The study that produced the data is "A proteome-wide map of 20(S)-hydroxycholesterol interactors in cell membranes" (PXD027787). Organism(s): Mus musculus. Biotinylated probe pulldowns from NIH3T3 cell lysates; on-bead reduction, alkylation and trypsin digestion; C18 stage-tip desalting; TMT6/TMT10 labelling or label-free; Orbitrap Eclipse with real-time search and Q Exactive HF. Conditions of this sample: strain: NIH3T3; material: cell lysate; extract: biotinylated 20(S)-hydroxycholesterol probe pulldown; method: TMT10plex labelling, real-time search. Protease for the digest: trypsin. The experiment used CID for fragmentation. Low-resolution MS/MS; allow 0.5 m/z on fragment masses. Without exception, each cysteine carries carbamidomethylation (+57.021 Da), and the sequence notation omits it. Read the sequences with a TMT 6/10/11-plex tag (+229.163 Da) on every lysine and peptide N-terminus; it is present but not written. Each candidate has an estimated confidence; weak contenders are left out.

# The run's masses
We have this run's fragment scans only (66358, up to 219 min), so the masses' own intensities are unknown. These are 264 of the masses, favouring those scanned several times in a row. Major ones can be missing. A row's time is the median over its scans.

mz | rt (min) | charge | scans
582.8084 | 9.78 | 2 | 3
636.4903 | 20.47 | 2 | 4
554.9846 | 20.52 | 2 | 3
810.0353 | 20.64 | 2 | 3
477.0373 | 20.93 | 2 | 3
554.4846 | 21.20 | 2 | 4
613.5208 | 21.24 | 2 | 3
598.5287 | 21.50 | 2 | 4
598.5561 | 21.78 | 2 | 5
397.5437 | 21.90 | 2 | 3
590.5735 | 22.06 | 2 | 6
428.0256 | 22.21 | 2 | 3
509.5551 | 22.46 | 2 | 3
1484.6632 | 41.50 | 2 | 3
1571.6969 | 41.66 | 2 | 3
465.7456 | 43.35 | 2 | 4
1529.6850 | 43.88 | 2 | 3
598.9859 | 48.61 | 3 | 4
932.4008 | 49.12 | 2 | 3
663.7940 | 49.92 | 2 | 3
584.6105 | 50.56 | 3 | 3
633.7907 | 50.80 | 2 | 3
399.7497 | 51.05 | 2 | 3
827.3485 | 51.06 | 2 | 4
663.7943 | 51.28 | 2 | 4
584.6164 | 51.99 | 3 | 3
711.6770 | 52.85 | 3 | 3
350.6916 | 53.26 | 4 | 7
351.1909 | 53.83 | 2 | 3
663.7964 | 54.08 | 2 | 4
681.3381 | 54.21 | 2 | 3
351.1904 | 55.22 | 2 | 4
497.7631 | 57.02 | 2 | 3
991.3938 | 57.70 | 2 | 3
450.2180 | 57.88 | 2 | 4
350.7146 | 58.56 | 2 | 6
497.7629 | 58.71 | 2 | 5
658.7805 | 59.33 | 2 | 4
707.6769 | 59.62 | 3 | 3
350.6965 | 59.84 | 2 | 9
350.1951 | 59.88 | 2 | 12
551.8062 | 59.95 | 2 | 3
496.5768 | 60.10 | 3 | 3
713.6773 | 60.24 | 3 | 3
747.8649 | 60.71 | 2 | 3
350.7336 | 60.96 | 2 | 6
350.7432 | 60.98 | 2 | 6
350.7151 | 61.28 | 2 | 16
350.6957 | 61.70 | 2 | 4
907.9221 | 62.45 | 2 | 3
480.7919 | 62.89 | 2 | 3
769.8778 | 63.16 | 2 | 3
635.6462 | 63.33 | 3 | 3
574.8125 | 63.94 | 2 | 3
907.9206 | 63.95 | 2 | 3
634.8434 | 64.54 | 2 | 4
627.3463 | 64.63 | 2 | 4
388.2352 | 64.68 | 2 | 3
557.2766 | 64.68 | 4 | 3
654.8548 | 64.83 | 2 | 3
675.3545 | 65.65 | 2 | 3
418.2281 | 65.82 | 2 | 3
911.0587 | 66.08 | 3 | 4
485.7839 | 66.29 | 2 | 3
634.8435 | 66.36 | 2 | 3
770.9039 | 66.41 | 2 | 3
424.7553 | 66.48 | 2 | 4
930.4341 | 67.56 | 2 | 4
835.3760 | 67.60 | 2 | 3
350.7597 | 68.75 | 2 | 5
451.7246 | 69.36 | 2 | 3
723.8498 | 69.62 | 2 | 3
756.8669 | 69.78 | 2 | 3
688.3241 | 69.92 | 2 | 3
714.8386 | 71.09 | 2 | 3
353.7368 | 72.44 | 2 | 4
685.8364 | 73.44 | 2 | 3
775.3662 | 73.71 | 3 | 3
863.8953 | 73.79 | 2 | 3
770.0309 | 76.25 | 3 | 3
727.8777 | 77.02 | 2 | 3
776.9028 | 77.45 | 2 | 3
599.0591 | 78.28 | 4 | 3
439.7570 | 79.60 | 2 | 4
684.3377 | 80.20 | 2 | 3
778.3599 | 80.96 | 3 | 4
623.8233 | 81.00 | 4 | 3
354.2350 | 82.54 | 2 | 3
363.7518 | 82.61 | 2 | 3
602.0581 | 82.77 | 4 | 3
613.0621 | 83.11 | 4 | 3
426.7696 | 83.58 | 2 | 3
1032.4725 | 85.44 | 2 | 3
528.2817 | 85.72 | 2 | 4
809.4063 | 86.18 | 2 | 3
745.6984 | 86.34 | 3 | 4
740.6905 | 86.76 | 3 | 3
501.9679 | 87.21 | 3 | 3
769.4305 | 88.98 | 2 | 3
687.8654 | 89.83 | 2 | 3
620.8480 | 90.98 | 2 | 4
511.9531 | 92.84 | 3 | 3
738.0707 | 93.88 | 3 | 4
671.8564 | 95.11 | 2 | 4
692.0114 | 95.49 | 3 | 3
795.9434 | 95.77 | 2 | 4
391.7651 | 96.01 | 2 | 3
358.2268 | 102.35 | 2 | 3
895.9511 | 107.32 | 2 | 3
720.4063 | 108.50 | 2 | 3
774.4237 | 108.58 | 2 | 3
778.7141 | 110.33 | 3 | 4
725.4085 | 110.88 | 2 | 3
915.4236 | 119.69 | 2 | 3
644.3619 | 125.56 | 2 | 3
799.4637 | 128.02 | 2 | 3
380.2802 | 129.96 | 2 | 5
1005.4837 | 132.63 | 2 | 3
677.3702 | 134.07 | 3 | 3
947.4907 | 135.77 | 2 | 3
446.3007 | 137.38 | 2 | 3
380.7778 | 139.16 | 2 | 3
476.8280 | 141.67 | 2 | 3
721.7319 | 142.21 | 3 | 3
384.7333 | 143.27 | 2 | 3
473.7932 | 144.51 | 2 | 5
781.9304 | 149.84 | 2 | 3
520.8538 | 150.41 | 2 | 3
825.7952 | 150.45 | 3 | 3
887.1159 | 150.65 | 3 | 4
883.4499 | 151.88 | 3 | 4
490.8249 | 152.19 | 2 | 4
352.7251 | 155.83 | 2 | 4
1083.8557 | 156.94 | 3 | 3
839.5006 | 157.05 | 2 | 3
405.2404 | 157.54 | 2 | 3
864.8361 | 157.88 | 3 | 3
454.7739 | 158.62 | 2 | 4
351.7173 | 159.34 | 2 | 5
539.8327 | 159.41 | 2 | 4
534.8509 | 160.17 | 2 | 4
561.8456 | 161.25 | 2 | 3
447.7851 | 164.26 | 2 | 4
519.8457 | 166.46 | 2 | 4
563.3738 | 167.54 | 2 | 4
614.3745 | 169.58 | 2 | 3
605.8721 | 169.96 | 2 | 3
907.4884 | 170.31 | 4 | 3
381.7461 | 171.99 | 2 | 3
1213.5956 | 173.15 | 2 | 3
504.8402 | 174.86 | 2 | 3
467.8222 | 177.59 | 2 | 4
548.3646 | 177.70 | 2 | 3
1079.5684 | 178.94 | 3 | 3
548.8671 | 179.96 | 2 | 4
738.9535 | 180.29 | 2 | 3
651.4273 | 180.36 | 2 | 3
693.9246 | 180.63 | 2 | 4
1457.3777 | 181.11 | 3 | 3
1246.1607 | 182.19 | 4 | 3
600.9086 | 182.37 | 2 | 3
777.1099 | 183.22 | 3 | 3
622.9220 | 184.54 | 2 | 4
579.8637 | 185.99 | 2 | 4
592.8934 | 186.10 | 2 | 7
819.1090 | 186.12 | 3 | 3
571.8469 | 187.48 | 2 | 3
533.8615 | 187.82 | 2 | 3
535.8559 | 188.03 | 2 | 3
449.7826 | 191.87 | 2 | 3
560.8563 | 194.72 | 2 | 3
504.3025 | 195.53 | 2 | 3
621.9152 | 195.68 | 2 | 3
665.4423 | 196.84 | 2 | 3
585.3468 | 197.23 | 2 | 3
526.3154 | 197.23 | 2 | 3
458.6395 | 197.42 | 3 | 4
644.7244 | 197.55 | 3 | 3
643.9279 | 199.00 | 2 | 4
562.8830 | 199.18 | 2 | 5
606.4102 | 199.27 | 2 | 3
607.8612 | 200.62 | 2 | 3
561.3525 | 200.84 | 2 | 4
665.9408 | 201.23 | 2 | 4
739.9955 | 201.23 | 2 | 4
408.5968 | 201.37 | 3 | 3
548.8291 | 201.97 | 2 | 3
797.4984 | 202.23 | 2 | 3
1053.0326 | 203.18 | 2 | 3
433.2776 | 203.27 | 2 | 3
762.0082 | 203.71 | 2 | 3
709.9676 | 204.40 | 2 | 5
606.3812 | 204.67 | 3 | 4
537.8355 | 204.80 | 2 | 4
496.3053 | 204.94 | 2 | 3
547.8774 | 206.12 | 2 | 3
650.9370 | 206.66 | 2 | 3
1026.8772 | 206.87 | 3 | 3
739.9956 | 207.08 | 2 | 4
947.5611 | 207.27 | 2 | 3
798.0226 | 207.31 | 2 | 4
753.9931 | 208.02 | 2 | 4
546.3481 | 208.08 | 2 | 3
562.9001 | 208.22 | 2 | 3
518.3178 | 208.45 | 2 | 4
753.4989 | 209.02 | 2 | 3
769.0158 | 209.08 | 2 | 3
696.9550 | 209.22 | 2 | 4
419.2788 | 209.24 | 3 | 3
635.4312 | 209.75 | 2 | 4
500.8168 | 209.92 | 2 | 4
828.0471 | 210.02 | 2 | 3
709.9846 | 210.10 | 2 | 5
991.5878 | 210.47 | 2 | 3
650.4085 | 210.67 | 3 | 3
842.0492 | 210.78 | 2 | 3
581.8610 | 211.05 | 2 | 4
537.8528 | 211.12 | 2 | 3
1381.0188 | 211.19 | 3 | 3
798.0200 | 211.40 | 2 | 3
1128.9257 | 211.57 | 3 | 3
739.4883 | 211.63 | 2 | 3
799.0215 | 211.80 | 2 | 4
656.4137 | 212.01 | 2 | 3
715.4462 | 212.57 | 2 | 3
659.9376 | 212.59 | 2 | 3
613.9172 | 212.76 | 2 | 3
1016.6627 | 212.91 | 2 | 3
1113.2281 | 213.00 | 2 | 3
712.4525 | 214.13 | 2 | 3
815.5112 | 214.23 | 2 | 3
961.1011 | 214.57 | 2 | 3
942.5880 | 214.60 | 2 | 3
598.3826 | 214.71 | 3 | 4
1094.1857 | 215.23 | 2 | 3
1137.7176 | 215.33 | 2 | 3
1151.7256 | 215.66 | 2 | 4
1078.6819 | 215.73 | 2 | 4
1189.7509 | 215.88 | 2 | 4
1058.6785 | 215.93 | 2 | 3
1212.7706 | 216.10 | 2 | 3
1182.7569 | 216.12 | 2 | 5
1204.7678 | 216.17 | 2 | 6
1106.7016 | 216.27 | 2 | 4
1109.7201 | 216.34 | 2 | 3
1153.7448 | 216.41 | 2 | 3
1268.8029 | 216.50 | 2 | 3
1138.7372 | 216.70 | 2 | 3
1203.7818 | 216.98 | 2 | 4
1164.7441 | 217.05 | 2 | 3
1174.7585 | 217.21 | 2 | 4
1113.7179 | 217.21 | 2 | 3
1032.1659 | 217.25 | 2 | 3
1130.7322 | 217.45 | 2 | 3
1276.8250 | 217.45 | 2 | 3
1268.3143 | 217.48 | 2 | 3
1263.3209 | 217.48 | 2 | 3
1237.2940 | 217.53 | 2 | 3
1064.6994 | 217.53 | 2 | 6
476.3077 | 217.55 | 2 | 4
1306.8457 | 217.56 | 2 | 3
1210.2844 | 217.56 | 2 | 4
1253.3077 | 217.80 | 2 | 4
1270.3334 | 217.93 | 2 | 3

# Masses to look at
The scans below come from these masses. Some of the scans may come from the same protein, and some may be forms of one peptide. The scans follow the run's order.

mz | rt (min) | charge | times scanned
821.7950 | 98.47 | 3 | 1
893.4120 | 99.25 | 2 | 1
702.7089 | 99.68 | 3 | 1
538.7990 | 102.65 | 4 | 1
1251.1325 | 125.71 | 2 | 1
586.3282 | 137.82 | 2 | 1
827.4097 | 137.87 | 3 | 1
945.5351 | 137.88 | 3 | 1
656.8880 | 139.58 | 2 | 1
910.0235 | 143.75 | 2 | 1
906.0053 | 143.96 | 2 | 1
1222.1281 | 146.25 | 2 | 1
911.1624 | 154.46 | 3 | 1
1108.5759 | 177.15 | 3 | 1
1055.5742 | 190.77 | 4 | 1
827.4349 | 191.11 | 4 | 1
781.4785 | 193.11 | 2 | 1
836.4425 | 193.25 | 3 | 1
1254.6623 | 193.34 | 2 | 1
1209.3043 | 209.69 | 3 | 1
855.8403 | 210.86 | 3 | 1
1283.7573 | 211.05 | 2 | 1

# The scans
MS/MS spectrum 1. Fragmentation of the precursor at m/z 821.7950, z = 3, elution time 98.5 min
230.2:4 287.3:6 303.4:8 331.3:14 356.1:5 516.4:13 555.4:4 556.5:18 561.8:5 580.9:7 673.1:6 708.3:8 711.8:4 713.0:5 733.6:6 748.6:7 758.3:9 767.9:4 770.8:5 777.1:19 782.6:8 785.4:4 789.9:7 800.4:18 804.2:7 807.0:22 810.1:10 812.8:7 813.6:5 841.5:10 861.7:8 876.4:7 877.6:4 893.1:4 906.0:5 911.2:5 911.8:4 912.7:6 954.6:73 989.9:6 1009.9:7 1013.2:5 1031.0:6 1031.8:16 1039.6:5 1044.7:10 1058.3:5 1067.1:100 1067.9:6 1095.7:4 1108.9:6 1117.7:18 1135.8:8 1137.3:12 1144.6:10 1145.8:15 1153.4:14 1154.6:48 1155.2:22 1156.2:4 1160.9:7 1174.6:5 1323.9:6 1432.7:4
Explained peaks: 733.6 is y2 | 861.7 is y3 | 1031.8 is y5 | 516.4 is y5 2+ | 1160.9 is y6 | 580.9 is y6 2+ | 1323.9 is y7 | 713.0 is y8 2+ | 748.6 is y9 2+ | 777.1 is y10 2+ | 841.5 is y11 2+ | 906.0 is y12 2+ | 954.6 is y13 2+ | 1067.1 is y15 2+ | 331.3 is b1 | 556.5 is b3 | 782.6 is b5 | 1039.6 is b8 | 1432.7 is b11 | 1044.7 is b15 2+ | 1058.3 is y15-H2O 2+ | 303.4 is a1
Best match: TPQPEEGATYEGIQKK
Conf.: 99%
From: Mitochondrial 10-formyltetrahydrofolate dehydrogenase (Aldh1l2, Q8K009)

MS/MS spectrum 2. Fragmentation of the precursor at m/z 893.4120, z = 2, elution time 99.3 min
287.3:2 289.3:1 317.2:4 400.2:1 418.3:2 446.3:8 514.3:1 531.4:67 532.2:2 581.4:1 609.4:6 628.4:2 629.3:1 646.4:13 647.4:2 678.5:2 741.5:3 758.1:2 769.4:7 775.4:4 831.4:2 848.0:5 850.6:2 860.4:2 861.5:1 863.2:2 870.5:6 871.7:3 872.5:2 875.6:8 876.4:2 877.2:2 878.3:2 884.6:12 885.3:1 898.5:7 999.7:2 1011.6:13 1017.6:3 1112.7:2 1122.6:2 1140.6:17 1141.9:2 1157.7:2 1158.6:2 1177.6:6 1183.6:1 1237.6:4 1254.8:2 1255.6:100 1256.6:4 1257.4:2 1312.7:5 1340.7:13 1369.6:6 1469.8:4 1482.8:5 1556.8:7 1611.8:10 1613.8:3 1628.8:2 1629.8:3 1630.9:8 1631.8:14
Explained peaks: 531.4 is y5 | 646.4 is y6 | 775.4 is y7 | 1017.6 is y9 | 1177.6 is y10 | 1340.7 is y11 | 1469.8 is y12 | 317.2 is b1 | 446.3 is b2 | 609.4 is b3 | 769.4 is b4 | 898.5 is b5 | 1011.6 is b6 | 1140.6 is b7 | 1255.6 is b8 | 1312.7 is b9 | 1369.6 is b10 | 1482.8 is b11 | 1611.8 is b12 | 628.4 is y6-H2O | 999.7 is y9-H2O | 1122.6 is b7-H2O | 1237.6 is b8-H2O | 289.3 is a1 | 418.3 is a2 | 741.5 is a4 | 884.6 is precursor-H2O 2+ | 532.2 is y5 isotope | 647.4 is y6 isotope | 1256.6 is b8 isotope
Best match: SEYCELEDGGLER
Conf.: 99%
From: a variant or close relative of Epoxide hydrolase 1 (Ephx1, Q9D379)

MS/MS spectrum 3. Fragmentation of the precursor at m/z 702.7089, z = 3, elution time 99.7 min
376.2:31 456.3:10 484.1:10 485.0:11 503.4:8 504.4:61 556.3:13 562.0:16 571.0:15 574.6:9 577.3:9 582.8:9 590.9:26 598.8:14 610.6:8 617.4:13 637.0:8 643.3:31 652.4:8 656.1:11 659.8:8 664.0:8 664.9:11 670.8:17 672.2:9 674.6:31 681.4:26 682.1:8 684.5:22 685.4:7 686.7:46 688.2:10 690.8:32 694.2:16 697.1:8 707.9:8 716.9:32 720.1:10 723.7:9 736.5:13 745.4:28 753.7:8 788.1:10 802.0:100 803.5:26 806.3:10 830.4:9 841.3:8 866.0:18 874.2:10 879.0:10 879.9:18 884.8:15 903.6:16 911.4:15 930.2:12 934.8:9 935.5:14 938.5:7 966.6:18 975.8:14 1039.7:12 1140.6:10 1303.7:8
Against scan 1, the neutral mass is about 357.26 Da lighter. Recurring here: that scan's b3 and b8. Shifted by that mass, divided by the ion's charge: that scan's b15 2+ to 866.0 (b14 2+ here), y2 to 376.2 (y1 here), y3 to 504.4 (y2 here), y5 to 674.6 (y4 here), y6 to 803.5 (y5 here).
Explained peaks: 376.2 is y1 | 504.4 is y2 | 617.4 is y3 | 674.6 is y4 | 803.5 is y5 | 966.6 is y6 | 598.8 is y9 2+ | 556.3 is b3 | 911.4 is b6 | 485.0 is b7 2+ | 1039.7 is b8 | 1140.6 is b9 | 571.0 is b9 2+ | 1303.7 is b10 | 652.4 is b10 2+ | 716.9 is b11 2+ | 745.4 is b12 2+ | 802.0 is b13 2+ | 866.0 is b14 2+ | 643.3 is b10-H2O 2+ | 707.9 is b11-H2O 2+ | 736.5 is b12-H2O 2+ | 697.1 is precursor-H2O 3+
Best match: TPQPEEGATYEGIQK
Conf.: 99%
From: Mitochondrial 10-formyltetrahydrofolate dehydrogenase (Aldh1l2, Q8K009)

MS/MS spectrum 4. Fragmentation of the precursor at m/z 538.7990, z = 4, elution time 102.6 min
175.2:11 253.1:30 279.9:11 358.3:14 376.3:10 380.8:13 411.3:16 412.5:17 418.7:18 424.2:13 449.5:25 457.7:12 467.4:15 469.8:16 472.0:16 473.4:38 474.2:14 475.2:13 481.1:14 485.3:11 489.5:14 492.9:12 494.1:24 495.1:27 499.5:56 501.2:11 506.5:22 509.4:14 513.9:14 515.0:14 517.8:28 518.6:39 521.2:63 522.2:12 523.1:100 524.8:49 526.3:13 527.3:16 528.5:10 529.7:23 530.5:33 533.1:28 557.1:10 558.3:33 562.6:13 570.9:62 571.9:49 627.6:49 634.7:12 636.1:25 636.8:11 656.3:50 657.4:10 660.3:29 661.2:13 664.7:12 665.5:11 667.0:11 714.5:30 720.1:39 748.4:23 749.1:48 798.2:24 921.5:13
Explained peaks: 175.2 is y1 | 411.3 is y3 | 558.3 is y4 | 279.9 is y4 2+ | 714.5 is y6 | 449.5 is b3 2+ | 513.9 is b4 2+ | 570.9 is b5 2+ | 627.6 is b6 2+ | 656.3 is b7 2+ | 720.1 is b8 2+ | 748.4 is b9 2+ | 798.2 is b10 2+ or y12-H2O 2+
Best match: FYKENLGQGVM[+15.9949]VHR
Conf.: 99%
From: Epoxide hydrolase 1 (Ephx1, Q9D379)

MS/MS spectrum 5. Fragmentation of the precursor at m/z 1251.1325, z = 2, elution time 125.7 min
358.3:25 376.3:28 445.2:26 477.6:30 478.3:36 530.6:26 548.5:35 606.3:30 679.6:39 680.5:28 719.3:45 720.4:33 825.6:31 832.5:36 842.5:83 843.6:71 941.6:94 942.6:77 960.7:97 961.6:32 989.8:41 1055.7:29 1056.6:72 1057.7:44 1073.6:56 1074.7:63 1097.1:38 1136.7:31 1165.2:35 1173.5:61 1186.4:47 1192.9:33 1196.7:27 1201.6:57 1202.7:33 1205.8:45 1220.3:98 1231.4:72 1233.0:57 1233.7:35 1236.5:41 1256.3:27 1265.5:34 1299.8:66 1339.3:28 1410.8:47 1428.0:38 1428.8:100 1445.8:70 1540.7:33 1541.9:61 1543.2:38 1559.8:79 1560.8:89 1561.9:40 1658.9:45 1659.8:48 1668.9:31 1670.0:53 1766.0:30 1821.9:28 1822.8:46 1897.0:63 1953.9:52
Explained peaks: 376.3 is y1 | 548.5 is y3 | 679.6 is y4 | 842.5 is y5 | 941.6 is y6 | 1056.6 is y7 | 1299.8 is y9 | 1540.7 is y11 | 1668.9 is y12 | 358.3 is b1 | 445.2 is b2 | 719.3 is b5 | 832.5 is b6 | 960.7 is b7 | 1073.6 is b8 | 1201.6 is b9 | 1559.8 is b12 | 1658.9 is b13 | 1821.9 is b14 | 1055.7 is b8-H2O | 961.6 is b7 isotope | 1057.7 is y7 isotope | 1202.7 is b9 isotope | 1560.8 is b12 isotope | 1659.8 is b13 isotope
Best match: QSCGGLQLQNEDVYMATK with an M+1 precursor
Conf.: 99%
From: Mitochondrial 10-formyltetrahydrofolate dehydrogenase (Aldh1l2, Q8K009)

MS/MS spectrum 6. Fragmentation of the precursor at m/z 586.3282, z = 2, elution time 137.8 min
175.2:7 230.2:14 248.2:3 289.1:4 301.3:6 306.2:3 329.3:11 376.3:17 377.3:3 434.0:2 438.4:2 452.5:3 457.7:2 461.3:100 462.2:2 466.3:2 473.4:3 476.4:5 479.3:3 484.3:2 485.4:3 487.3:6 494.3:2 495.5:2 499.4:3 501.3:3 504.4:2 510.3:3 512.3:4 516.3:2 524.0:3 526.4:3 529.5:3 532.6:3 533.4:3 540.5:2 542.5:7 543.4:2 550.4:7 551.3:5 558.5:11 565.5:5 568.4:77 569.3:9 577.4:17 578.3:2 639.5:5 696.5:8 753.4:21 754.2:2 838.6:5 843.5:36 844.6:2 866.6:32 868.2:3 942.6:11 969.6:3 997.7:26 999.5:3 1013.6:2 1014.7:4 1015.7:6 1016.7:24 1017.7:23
Explained peaks: 175.2 is y1 | 306.2 is y2 | 533.4 is y4 | 696.5 is y5 | 843.5 is y6 | 329.3 is b1 | 476.4 is b2 | 639.5 is b3 | 753.4 is b4 | 866.6 is b5 | 997.7 is b6 | 516.3 is y4-NH3 | 301.3 is a1 | 838.6 is a5 | 969.6 is a6 | 577.4 is precursor-H2O 2+ | 844.6 is y6 isotope
Best match: VFYNIMR
Conf.: 99%
From: Epoxide hydrolase 1 (Ephx1, Q9D379)

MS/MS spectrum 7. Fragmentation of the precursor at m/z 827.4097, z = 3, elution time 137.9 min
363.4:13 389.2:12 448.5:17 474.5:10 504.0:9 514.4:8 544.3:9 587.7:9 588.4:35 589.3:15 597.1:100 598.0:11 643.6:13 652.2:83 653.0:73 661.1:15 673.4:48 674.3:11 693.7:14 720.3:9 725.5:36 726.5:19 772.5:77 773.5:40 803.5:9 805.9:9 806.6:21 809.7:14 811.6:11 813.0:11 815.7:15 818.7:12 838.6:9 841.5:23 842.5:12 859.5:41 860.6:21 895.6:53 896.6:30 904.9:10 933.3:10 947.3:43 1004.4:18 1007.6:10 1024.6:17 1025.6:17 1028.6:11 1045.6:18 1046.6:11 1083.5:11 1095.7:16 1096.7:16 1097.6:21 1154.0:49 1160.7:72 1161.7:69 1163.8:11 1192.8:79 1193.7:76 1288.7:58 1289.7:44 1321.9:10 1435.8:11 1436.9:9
Explained peaks: 474.5 is y3 | 588.4 is y4 | 725.5 is y5 | 363.4 is y5 2+ | 838.6 is y6 | 895.6 is y7 | 448.5 is y7 2+ | 1024.6 is y8 | 1095.7 is y9 | 1192.8 is y10 | 597.1 is y10 2+ | 661.1 is y11 2+ | 1435.8 is y12 | 811.6 is y13 2+ | 904.9 is y15 2+ | 544.3 is b3 | 673.4 is b4 | 772.5 is b5 | 859.5 is b6 | 1045.6 is b7 | 1160.7 is b8 | 1288.7 is b9 | 693.7 is b10 2+ | 947.3 is b15 2+ | 1154.0 is b18 2+ | 1007.6 is y8-NH3 | 841.5 is b6-H2O | 1028.6 is b7-NH3 | 813.0 is b13-H2O 2+ | 1004.4 is y17 2+ or b16 2+ | 589.3 is y4 isotope | 674.3 is b4 isotope | 726.5 is y5 isotope | 773.5 is b5 isotope | 860.6 is b6 isotope | 896.6 is y7 isotope | 1046.6 is b7 isotope | 1289.7 is b9 isotope | 1436.9 is y12 isotope
Best match: ENAEVSWDQPAEGLHNWIR
Conf.: 99%
From: Mitochondrial 10-formyltetrahydrofolate dehydrogenase (Aldh1l2, Q8K009)

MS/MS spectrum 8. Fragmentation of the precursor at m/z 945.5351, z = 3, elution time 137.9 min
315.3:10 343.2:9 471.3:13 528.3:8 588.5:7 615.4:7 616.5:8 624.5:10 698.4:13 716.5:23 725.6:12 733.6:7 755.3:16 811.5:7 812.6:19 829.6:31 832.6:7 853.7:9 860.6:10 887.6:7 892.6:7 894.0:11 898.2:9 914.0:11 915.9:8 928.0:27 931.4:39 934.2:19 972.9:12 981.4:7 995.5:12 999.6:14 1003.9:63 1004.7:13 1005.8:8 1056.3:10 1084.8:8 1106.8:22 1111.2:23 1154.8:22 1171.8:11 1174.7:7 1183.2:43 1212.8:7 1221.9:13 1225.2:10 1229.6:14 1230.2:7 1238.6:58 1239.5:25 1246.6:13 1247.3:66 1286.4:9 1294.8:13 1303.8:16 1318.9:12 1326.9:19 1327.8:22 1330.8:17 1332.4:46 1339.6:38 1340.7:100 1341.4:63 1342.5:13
Explained peaks: 624.5 is y3 | 725.6 is y4 | 1229.6 is y8 | 1326.9 is y9 | 1003.9 is y15 2+ | 1246.6 is y20 2+ | 343.2 is b1 | 471.3 is b2 | 528.3 is b3 | 615.4 is b4 | 716.5 is b5 | 829.6 is b6 | 755.3 is b12 2+ | 860.6 is b14 2+ | 1230.2 is b20 2+ | 1212.8 is y8-NH3 | 832.6 is y12-H2O 2+ | 698.4 is b5-H2O | 811.5 is b6-H2O | 812.6 is b6-NH3 | 315.3 is a1
Best match: IQGSTIPINQARPNYNLTFTK
Conf.: 99%
From: Mitochondrial 10-formyltetrahydrofolate dehydrogenase (Aldh1l2, Q8K009)

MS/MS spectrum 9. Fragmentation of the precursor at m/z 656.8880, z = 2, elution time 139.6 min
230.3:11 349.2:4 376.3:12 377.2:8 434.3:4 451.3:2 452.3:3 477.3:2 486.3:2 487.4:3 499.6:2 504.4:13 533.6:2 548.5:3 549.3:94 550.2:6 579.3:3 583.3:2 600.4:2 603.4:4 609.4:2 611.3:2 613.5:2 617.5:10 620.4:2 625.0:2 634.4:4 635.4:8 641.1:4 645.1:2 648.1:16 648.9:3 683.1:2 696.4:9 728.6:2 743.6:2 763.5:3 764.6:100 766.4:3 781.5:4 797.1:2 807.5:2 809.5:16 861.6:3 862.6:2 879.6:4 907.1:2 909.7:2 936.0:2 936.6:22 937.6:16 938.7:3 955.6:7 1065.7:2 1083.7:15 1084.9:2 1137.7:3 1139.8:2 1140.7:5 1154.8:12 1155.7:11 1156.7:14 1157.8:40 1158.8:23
Explained peaks: 376.3 is y1 | 504.4 is y2 | 617.5 is y3 | 764.6 is y4 | 879.6 is y5 | 936.6 is y6 | 434.3 is b2 | 549.3 is b3 | 696.4 is b4 | 809.5 is b5 | 487.4 is y2-NH3 | 861.6 is y5-H2O | 781.5 is a5 | 648.1 is precursor-H2O 2+ | 550.2 is b3 isotope
Best match: FGDFIQK
Conf.: 99%
From: Mitochondrial 10-formyltetrahydrofolate dehydrogenase (Aldh1l2, Q8K009)

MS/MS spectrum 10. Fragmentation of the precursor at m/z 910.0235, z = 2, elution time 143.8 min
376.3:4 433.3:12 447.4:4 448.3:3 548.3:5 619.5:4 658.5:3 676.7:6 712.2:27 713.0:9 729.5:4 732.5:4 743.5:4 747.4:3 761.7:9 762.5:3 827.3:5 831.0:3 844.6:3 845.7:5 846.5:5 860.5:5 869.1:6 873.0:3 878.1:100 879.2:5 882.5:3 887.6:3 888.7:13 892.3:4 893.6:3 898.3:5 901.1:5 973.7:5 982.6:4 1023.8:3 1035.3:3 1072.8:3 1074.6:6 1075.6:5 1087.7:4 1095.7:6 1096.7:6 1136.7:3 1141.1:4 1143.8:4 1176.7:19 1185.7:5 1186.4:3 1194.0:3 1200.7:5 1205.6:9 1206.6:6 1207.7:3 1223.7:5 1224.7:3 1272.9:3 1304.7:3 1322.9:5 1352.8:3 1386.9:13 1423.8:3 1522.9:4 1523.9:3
Explained peaks: 376.3 is y1 | 433.3 is y2 | 548.3 is y3 | 619.5 is y4 | 732.5 is y5 | 845.7 is y6 | 973.7 is y7 | 1072.8 is y8 | 1143.8 is y9 | 1272.9 is y10 | 448.3 is b2 | 747.4 is b5 | 846.5 is b6 | 1087.7 is b8 | 1200.7 is b9 | 1386.9 is b11 | 658.5 is b4-H2O | 729.5 is b5-H2O | 901.1 is precursor-H2O 2+
Best match: AM[+15.9949]VEAVQLIADGK
Conf.: 99%
From: Mitochondrial 10-formyltetrahydrofolate dehydrogenase (Aldh1l2, Q8K009)

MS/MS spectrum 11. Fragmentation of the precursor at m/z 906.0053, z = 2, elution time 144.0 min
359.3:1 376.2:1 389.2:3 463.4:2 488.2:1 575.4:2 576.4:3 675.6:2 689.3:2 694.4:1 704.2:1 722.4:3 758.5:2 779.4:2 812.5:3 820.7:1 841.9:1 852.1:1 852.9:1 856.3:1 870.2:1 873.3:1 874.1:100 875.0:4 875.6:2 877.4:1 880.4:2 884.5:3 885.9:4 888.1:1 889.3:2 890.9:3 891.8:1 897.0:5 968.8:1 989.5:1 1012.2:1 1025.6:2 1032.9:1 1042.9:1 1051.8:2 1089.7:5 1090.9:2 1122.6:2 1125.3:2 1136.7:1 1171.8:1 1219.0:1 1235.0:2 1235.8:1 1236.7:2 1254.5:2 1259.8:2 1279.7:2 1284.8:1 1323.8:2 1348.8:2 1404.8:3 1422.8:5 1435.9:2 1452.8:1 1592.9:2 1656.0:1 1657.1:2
Explained peaks: 576.4 is y3 | 1089.7 is y8 | 1323.8 is y10 | 722.4 is b4 | 779.4 is b5 | 897.0 is precursor-H2O 2+ | 1090.9 is y8 isotope
Best match: EESFGPIM[+15.9949]VISK
Conf.: 90%
From: Mitochondrial 10-formyltetrahydrofolate dehydrogenase (Aldh1l2, Q8K009)

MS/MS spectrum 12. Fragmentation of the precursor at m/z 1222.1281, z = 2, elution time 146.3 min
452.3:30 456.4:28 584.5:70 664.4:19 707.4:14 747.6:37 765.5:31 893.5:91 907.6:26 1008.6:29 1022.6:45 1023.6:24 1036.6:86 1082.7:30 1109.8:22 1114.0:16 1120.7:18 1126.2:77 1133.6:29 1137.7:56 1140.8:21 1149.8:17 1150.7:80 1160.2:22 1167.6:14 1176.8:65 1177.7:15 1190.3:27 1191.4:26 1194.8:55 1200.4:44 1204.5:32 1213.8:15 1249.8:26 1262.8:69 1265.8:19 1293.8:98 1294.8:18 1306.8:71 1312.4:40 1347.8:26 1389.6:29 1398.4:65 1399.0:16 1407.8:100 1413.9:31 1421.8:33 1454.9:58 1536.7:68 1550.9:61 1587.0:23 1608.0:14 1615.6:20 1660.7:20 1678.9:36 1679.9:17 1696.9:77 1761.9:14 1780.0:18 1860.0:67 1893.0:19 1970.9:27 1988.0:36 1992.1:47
Explained peaks: 452.3 is y4 | 664.4 is y6 | 765.5 is y7 | 893.5 is y9 | 1022.6 is y10 | 1150.7 is y11 | 1249.8 is y12 | 1306.8 is y13 | 1407.8 is y14 | 1536.7 is y15 | 1696.9 is y16 | 1860.0 is y17 | 1988.0 is y18 | 456.4 is b2 | 584.5 is b3 | 747.6 is b4 | 907.6 is b5 | 1036.6 is b6 | 1137.7 is b7 | 1194.8 is b8 | 1293.8 is b9 | 1421.8 is b10 | 1550.9 is b11 | 1608.0 is b12 | 1678.9 is b13 | 1780.0 is b14 | 1893.0 is b15 | 1992.1 is b16 | 1133.6 is y11-NH3 | 1970.9 is y18-NH3 | 1120.7 is b7-NH3 | 1176.8 is b8-H2O | 1761.9 is b14-H2O | 1008.6 is a6 | 1109.8 is a7 | 1265.8 is a9 | 1023.6 is y10 isotope | 1294.8 is b9 isotope
Best match: LLQYCETGVQEGATLVYGGR
Conf.: 99%
From: Mitochondrial 10-formyltetrahydrofolate dehydrogenase (Aldh1l2, Q8K009)

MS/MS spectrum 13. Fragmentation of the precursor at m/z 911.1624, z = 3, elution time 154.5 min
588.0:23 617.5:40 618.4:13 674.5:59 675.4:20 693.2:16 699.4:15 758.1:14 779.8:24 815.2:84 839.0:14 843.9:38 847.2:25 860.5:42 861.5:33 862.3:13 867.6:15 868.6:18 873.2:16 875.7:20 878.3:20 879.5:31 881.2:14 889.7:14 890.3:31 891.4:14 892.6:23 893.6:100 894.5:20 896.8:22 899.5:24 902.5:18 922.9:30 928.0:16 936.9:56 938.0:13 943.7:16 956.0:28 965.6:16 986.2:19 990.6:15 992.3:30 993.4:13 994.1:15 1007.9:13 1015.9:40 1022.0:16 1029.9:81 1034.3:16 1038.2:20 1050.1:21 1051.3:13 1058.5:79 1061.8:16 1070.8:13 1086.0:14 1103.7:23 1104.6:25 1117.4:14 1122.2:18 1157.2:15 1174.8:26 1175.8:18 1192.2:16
Explained peaks: 617.5 is y4 | 860.5 is y6 | 1103.7 is y8 | 1015.9 is y16 2+ | 1061.8 is b5 | 1174.8 is b6 | 588.0 is b6 2+ | 693.2 is b8 2+ | 815.2 is b10 2+ | 843.9 is b11 2+ | 936.9 is b12 2+ | 1029.9 is b13 2+ | 1058.5 is b14 2+ | 618.4 is y4 isotope | 1175.8 is b6 isotope
Best match: DKEETLPLEDGWWGPGSK
Conf.: 90%
From: Epoxide hydrolase 1 (Ephx1, Q9D379)

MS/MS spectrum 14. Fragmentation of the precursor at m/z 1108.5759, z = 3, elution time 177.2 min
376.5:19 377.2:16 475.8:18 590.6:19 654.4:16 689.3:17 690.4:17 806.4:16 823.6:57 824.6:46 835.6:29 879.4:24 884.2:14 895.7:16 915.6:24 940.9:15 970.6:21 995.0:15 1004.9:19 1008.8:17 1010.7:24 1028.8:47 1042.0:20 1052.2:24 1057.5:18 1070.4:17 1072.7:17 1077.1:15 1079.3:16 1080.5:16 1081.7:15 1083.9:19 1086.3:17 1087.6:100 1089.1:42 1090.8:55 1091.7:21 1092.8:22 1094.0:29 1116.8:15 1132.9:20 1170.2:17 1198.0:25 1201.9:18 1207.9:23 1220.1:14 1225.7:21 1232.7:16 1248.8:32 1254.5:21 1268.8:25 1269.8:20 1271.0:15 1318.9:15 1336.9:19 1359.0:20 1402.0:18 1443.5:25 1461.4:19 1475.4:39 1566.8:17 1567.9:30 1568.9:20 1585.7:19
Explained peaks: 376.5 is y1 | 823.6 is y5 | 1198.0 is y8 | 1268.8 is y9 | 879.4 is y13 2+ | 377.2 is b1 | 895.7 is b6 | 1010.7 is b7 | 1566.8 is b12 | 1225.7 is a9 | 1269.8 is y9 isotope
Best match: FYIQGGDWGSLICTNIAQM[+15.9949]VPNHVK with an M+1 precursor
Conf.: 55%
From: Epoxide hydrolase 1 (Ephx1, Q9D379), if the peptide is right

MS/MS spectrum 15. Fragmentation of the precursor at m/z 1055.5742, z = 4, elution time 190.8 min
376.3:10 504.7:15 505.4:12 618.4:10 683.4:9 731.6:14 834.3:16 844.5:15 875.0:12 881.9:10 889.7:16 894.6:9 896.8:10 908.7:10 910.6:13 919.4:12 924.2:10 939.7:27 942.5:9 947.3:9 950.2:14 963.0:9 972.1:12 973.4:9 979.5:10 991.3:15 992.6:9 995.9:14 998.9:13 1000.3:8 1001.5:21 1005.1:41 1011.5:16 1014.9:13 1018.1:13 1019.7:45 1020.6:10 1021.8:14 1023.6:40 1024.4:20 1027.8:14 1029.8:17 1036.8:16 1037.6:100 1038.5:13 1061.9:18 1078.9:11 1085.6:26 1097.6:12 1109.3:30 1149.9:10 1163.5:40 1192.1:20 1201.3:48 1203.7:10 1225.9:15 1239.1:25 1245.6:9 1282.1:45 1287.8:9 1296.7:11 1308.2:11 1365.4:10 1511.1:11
Explained peaks: 376.3 is y1 | 505.4 is y2 | 618.4 is y3 | 731.6 is y4 | 894.6 is y5 | 1036.8 is y7 | 950.2 is b13 2+ | 1078.9 is b16 2+ | 834.3 is b19 3+ | 1365.4 is b21 2+ | 910.6 is b21 3+ | 939.7 is b22 3+ | 972.1 is b23 3+ | 1005.1 is b24 3+ | 1061.9 is b26 3+ | 1109.3 is b28 3+ | 1163.5 is b29 3+ | 1201.3 is b30 3+ | 1282.1 is b32 3+ | 1011.5 is b7-H2O | 1149.9 is y8 or b17-H2O 2+ | 1287.8 is y10-H2O or y32 3+
Best match: ESGYLHIQATKPDTVGCALNDSPVGLAAYILEK with an M+1 precursor
Conf.: 85%
From: Epoxide hydrolase 1 (Ephx1, Q9D379)

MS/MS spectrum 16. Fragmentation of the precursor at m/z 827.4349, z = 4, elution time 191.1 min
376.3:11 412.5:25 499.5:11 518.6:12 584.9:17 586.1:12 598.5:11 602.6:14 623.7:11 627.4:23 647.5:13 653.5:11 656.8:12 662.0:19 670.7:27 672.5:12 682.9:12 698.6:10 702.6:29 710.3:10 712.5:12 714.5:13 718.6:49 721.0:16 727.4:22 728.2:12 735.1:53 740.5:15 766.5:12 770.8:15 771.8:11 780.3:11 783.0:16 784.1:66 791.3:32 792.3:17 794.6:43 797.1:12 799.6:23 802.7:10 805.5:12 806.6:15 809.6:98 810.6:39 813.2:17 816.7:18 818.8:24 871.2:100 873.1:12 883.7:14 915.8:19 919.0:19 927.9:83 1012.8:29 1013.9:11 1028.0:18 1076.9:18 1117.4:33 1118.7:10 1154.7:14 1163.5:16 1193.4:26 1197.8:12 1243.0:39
Explained peaks: 376.3 is y1 | 412.5 is y5 2+ | 740.5 is y11 2+ | 791.3 is y12 2+ | 871.2 is y13 2+ | 927.9 is y14 2+ | 653.5 is b3 | 784.1 is b12 2+ | 1243.0 is b20 2+ | 805.5 is y5-H2O | 1118.7 is b18-H2O 2+ | 1028.0 is b16 2+ or y16 2+
Best match: FYIQGGDWGSLICTNIAQMVPNHVK
Conf.: 90%
From: Epoxide hydrolase 1 (Ephx1, Q9D379)

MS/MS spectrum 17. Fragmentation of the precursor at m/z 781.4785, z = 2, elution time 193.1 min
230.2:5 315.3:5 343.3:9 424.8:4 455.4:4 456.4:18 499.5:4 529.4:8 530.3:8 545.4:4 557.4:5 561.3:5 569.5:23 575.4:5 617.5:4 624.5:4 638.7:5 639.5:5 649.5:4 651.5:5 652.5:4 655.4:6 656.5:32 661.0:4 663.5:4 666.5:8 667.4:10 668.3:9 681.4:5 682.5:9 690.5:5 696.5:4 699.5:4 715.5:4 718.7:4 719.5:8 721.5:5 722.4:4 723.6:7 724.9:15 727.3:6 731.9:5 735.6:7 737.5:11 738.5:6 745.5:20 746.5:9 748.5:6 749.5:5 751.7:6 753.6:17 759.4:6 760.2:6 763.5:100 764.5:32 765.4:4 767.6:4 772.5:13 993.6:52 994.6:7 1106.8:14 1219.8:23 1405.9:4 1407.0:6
Explained peaks: 696.5 is y6 | 993.6 is y9 | 1106.8 is y10 | 1219.8 is y11 | 343.3 is b1 | 456.4 is b2 | 569.5 is b3 | 666.5 is b4 | 753.6 is b5 | 649.5 is b4-NH3 | 735.6 is b5-H2O | 315.3 is a1 | 638.7 is a4 | 772.5 is precursor-H2O 2+ | 994.6 is y9 isotope
Best match: ILLPSLSSFISR
Conf.: 99%
From: Guided entry of tail-anchored proteins factor 1 (Get1, Q8K0D7)

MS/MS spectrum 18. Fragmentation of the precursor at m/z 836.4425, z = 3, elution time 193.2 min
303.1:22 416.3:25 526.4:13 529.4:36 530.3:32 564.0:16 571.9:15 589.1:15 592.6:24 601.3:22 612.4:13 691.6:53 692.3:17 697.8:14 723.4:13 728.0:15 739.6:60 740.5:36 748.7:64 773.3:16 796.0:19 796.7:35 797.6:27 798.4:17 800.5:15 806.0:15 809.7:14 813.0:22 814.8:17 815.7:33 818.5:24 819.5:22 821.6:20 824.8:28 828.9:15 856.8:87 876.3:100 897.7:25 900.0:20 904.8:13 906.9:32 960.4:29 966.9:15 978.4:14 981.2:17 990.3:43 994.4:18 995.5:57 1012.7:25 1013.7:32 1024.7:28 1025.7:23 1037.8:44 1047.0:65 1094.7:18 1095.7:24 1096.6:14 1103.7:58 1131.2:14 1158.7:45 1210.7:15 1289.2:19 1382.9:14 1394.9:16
Explained peaks: 416.3 is y3 | 529.4 is y4 | 739.6 is y6 | 796.7 is y7 | 897.7 is y8 | 1012.7 is y9 | 691.6 is b5 | 1024.7 is b7 | 1095.7 is b8 | 1210.7 is b9 | 1382.9 is b11 | 748.7 is b12 2+ | 806.0 is b13 2+ | 856.8 is b14 2+ | 990.3 is b17 2+ | 1394.9 is y13-H2O | 876.3 is b15-H2O 2+ | 981.2 is b17-H2O 2+ | 1037.8 is b18-H2O 2+ | 740.5 is y6 isotope | 1025.7 is b7 isotope | 1096.6 is b8 isotope
Best match: AGFSVFWADDGLDTGPILLQR
Conf.: 99%
From: Mitochondrial 10-formyltetrahydrofolate dehydrogenase (Aldh1l2, Q8K009)

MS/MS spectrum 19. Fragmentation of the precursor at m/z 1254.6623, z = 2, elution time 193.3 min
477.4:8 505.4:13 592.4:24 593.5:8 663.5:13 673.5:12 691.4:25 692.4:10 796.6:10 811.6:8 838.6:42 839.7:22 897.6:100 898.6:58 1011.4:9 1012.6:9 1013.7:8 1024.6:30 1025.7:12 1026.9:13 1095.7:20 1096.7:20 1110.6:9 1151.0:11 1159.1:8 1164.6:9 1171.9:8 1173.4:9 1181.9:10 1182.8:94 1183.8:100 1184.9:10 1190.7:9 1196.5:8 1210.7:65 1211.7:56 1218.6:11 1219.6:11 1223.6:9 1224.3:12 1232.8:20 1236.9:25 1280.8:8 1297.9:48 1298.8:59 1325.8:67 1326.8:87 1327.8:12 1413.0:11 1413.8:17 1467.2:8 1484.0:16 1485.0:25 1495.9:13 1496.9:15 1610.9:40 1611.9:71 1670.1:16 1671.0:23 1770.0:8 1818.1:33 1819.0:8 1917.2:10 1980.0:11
Explained peaks: 796.6 is y7 | 897.6 is y8 | 1012.6 is y9 | 1182.8 is y11 | 1297.9 is y12 | 1484.0 is y14 | 1670.1 is y15 | 505.4 is b3 | 592.4 is b4 | 691.4 is b5 | 838.6 is b6 | 1024.6 is b7 | 1095.7 is b8 | 1210.7 is b9 | 1325.8 is b10 | 1495.9 is b12 | 1610.9 is b13 | 1280.8 is y12-NH3 | 673.5 is b5-H2O | 477.4 is a3 | 663.5 is a5 | 593.5 is b4 isotope | 692.4 is b5 isotope | 839.7 is b6 isotope | 898.6 is y8 isotope | 1013.7 is y9 isotope | 1025.7 is b7 isotope | 1211.7 is b9 isotope
Best match: AGFSVFWADDGLDTGPILLQR with an M+1 precursor
Conf.: 99%
From: Mitochondrial 10-formyltetrahydrofolate dehydrogenase (Aldh1l2, Q8K009)

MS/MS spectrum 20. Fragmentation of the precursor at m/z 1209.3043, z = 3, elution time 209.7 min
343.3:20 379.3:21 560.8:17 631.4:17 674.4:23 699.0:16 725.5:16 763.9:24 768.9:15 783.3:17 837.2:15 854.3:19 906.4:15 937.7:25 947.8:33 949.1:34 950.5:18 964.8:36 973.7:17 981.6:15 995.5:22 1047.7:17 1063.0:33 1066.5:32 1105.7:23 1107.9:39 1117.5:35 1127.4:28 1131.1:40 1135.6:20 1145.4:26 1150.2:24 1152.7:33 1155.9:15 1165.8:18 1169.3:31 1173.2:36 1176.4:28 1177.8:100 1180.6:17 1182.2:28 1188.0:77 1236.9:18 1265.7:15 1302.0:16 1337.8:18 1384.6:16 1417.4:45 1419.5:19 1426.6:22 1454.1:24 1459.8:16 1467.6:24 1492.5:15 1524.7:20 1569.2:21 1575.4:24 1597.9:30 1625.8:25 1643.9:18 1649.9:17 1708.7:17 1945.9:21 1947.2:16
Explained peaks: 937.7 is y6 | 1107.9 is y8 | 947.8 is y16 2+ | 1492.5 is y25 2+ | 343.3 is b1 | 1047.7 is b7 | 1945.9 is b15 | 973.7 is b15 2+ | 1188.0 is b19 2+ | 1426.6 is b24 2+ | 1569.2 is b27 2+ | 964.8 is b15-H2O 2+ | 1417.4 is b24-H2O 2+ | 1467.6 is b25-H2O 2+
Best match: LADLM[+15.9949]EENQEELATIEALDSGAVYTLALK with an M+1 precursor
Conf.: 15%
Could also be: LADLM[+15.9949]EEN[+0.9840]QEELATIEALDSGAVYTLALK 10%
Deamidation and a 13C precursor both add about 1 Da.
From: Mitochondrial 10-formyltetrahydrofolate dehydrogenase (Aldh1l2, Q8K009), if the peptide is right

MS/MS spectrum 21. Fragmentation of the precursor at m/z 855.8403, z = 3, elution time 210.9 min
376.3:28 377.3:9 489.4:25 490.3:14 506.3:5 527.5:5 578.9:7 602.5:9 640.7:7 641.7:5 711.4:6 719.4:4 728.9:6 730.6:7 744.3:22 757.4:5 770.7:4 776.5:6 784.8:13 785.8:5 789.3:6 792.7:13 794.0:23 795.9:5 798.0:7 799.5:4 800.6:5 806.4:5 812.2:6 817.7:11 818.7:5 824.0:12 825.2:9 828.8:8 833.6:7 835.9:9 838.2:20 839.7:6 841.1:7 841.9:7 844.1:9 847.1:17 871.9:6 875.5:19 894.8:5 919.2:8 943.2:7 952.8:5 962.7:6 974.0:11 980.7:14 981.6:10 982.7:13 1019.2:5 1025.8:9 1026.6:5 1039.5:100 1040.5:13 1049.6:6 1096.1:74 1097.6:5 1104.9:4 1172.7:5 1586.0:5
Explained peaks: 376.3 is y1 | 489.4 is y2 | 602.5 is y3 | 730.6 is y4 | 817.7 is y5 | 980.7 is y6 | 527.5 is b3 | 1025.8 is b8 | 1172.7 is b9 | 744.3 is b12 2+ | 1586.0 is b13 | 875.5 is b14 2+ | 982.7 is b16 2+ | 1039.5 is b17 2+ | 1096.1 is b18 2+ | 799.5 is y5-H2O | 800.6 is y5-NH3 | 962.7 is y6-H2O | 784.8 is b13-H2O 2+ | 377.3 is y1 isotope | 818.7 is y5 isotope | 981.6 is y6 isotope | 1026.6 is b8 isotope
Best match: LALIGQSLFGQEVYSQLLK
Conf.: 99%
From: Mitochondrial 10-formyltetrahydrofolate dehydrogenase (Aldh1l2, Q8K009)

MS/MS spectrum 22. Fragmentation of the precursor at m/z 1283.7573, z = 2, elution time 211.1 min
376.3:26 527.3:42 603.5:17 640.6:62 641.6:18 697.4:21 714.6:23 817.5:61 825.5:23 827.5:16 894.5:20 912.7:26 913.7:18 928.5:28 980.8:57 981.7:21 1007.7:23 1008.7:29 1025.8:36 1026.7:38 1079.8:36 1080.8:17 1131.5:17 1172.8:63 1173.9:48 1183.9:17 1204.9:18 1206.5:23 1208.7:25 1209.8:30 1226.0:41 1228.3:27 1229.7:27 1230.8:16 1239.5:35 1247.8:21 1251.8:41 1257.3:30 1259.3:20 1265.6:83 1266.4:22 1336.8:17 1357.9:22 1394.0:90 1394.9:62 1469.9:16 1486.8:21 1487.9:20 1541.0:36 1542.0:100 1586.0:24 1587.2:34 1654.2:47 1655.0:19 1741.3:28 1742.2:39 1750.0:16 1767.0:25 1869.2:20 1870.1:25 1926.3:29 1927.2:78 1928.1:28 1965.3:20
Explained peaks: 376.3 is y1 | 817.5 is y5 | 980.8 is y6 | 1079.8 is y7 | 1208.7 is y8 | 1336.8 is y9 | 1394.0 is y10 | 1541.0 is y11 | 1654.2 is y12 | 827.5 is y12 2+ | 1741.3 is y13 | 1869.2 is y14 | 1926.3 is y15 | 527.3 is b3 | 640.6 is b4 | 697.4 is b5 | 825.5 is b6 | 912.7 is b7 | 1025.8 is b8 | 1172.8 is b9 | 1229.7 is b10 | 1357.9 is b11 | 1486.8 is b12 | 1586.0 is b13 | 894.5 is b7-H2O | 1007.7 is b8-H2O | 1008.7 is b8-NH3 | 1469.9 is b12-NH3 | 641.6 is b4 isotope | 913.7 is b7 isotope | 981.7 is y6 isotope | 1080.8 is y7 isotope | 1173.9 is b9 isotope | 1230.8 is b10 isotope | 1394.9 is y10 isotope | 1487.9 is b12 isotope | 1655.0 is y12 isotope | 1870.1 is y14 isotope
Best match: LALIGQSLFGQEVYSQLLK with an M+1 precursor
Conf.: 99%
From: Mitochondrial 10-formyltetrahydrofolate dehydrogenase (Aldh1l2, Q8K009)

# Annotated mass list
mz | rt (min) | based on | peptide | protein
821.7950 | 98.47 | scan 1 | TPQPEEGATYEGIQKK | Aldh1l2
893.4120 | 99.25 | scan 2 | SEYCELEDGGLER | a variant or close relative of Ephx1
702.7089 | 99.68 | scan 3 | TPQPEEGATYEGIQK | Aldh1l2
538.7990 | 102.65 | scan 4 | FYKENLGQGVM[+15.9949]VHR | Ephx1
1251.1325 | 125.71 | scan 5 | QSCGGLQLQNEDVYMATK with an M+1 precursor | Aldh1l2
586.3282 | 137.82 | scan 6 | VFYNIMR | Ephx1
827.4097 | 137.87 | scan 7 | ENAEVSWDQPAEGLHNWIR | Aldh1l2
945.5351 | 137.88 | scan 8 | IQGSTIPINQARPNYNLTFTK | Aldh1l2
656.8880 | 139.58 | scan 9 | FGDFIQK | Aldh1l2
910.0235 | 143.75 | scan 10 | AM[+15.9949]VEAVQLIADGK | Aldh1l2
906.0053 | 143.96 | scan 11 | EESFGPIM[+15.9949]VISK | Aldh1l2
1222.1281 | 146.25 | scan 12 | LLQYCETGVQEGATLVYGGR | Aldh1l2
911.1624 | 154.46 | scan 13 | DKEETLPLEDGWWGPGSK | Ephx1
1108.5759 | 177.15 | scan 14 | FYIQGGDWGSLICTNIAQM[+15.9949]VPNHVK with an M+1 precursor (uncertain) | Ephx1, if the peptide is right
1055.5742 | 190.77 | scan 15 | ESGYLHIQATKPDTVGCALNDSPVGLAAYILEK with an M+1 precursor | Ephx1
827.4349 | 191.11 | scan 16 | FYIQGGDWGSLICTNIAQMVPNHVK | Ephx1
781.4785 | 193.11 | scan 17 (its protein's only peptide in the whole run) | ILLPSLSSFISR | Get1 (rests on one peptide)
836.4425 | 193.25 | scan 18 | AGFSVFWADDGLDTGPILLQR | Aldh1l2
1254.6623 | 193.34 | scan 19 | AGFSVFWADDGLDTGPILLQR with an M+1 precursor | Aldh1l2
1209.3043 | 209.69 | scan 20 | LADLM[+15.9949]EENQEELATIEALDSGAVYTLALK with an M+1 precursor (only a guess) | Aldh1l2, if the peptide is right
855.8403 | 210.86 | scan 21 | LALIGQSLFGQEVYSQLLK | Aldh1l2
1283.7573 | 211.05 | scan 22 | LALIGQSLFGQEVYSQLLK with an M+1 precursor | Aldh1l2

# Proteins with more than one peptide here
- Scans 1, 3, 5, 7, 8, 9, 10, 11, 12, 18, 19, 21 and 22: 11 peptides of Mitochondrial 10-formyltetrahydrofolate dehydrogenase (Aldh1l2, Q8K009). These scans cover residues 25-43, 152-172, 197-209, 213-247, 387-411, 561-581, 779-798 and 824-835 of its 923 residues. Scan 20 may belong here too.
- Scans 2, 4, 6, 13, 15 and 16: 6 peptides of Epoxide hydrolase 1 (Ephx1, Q9D379) or of its close relatives. Scan 14 may belong here too.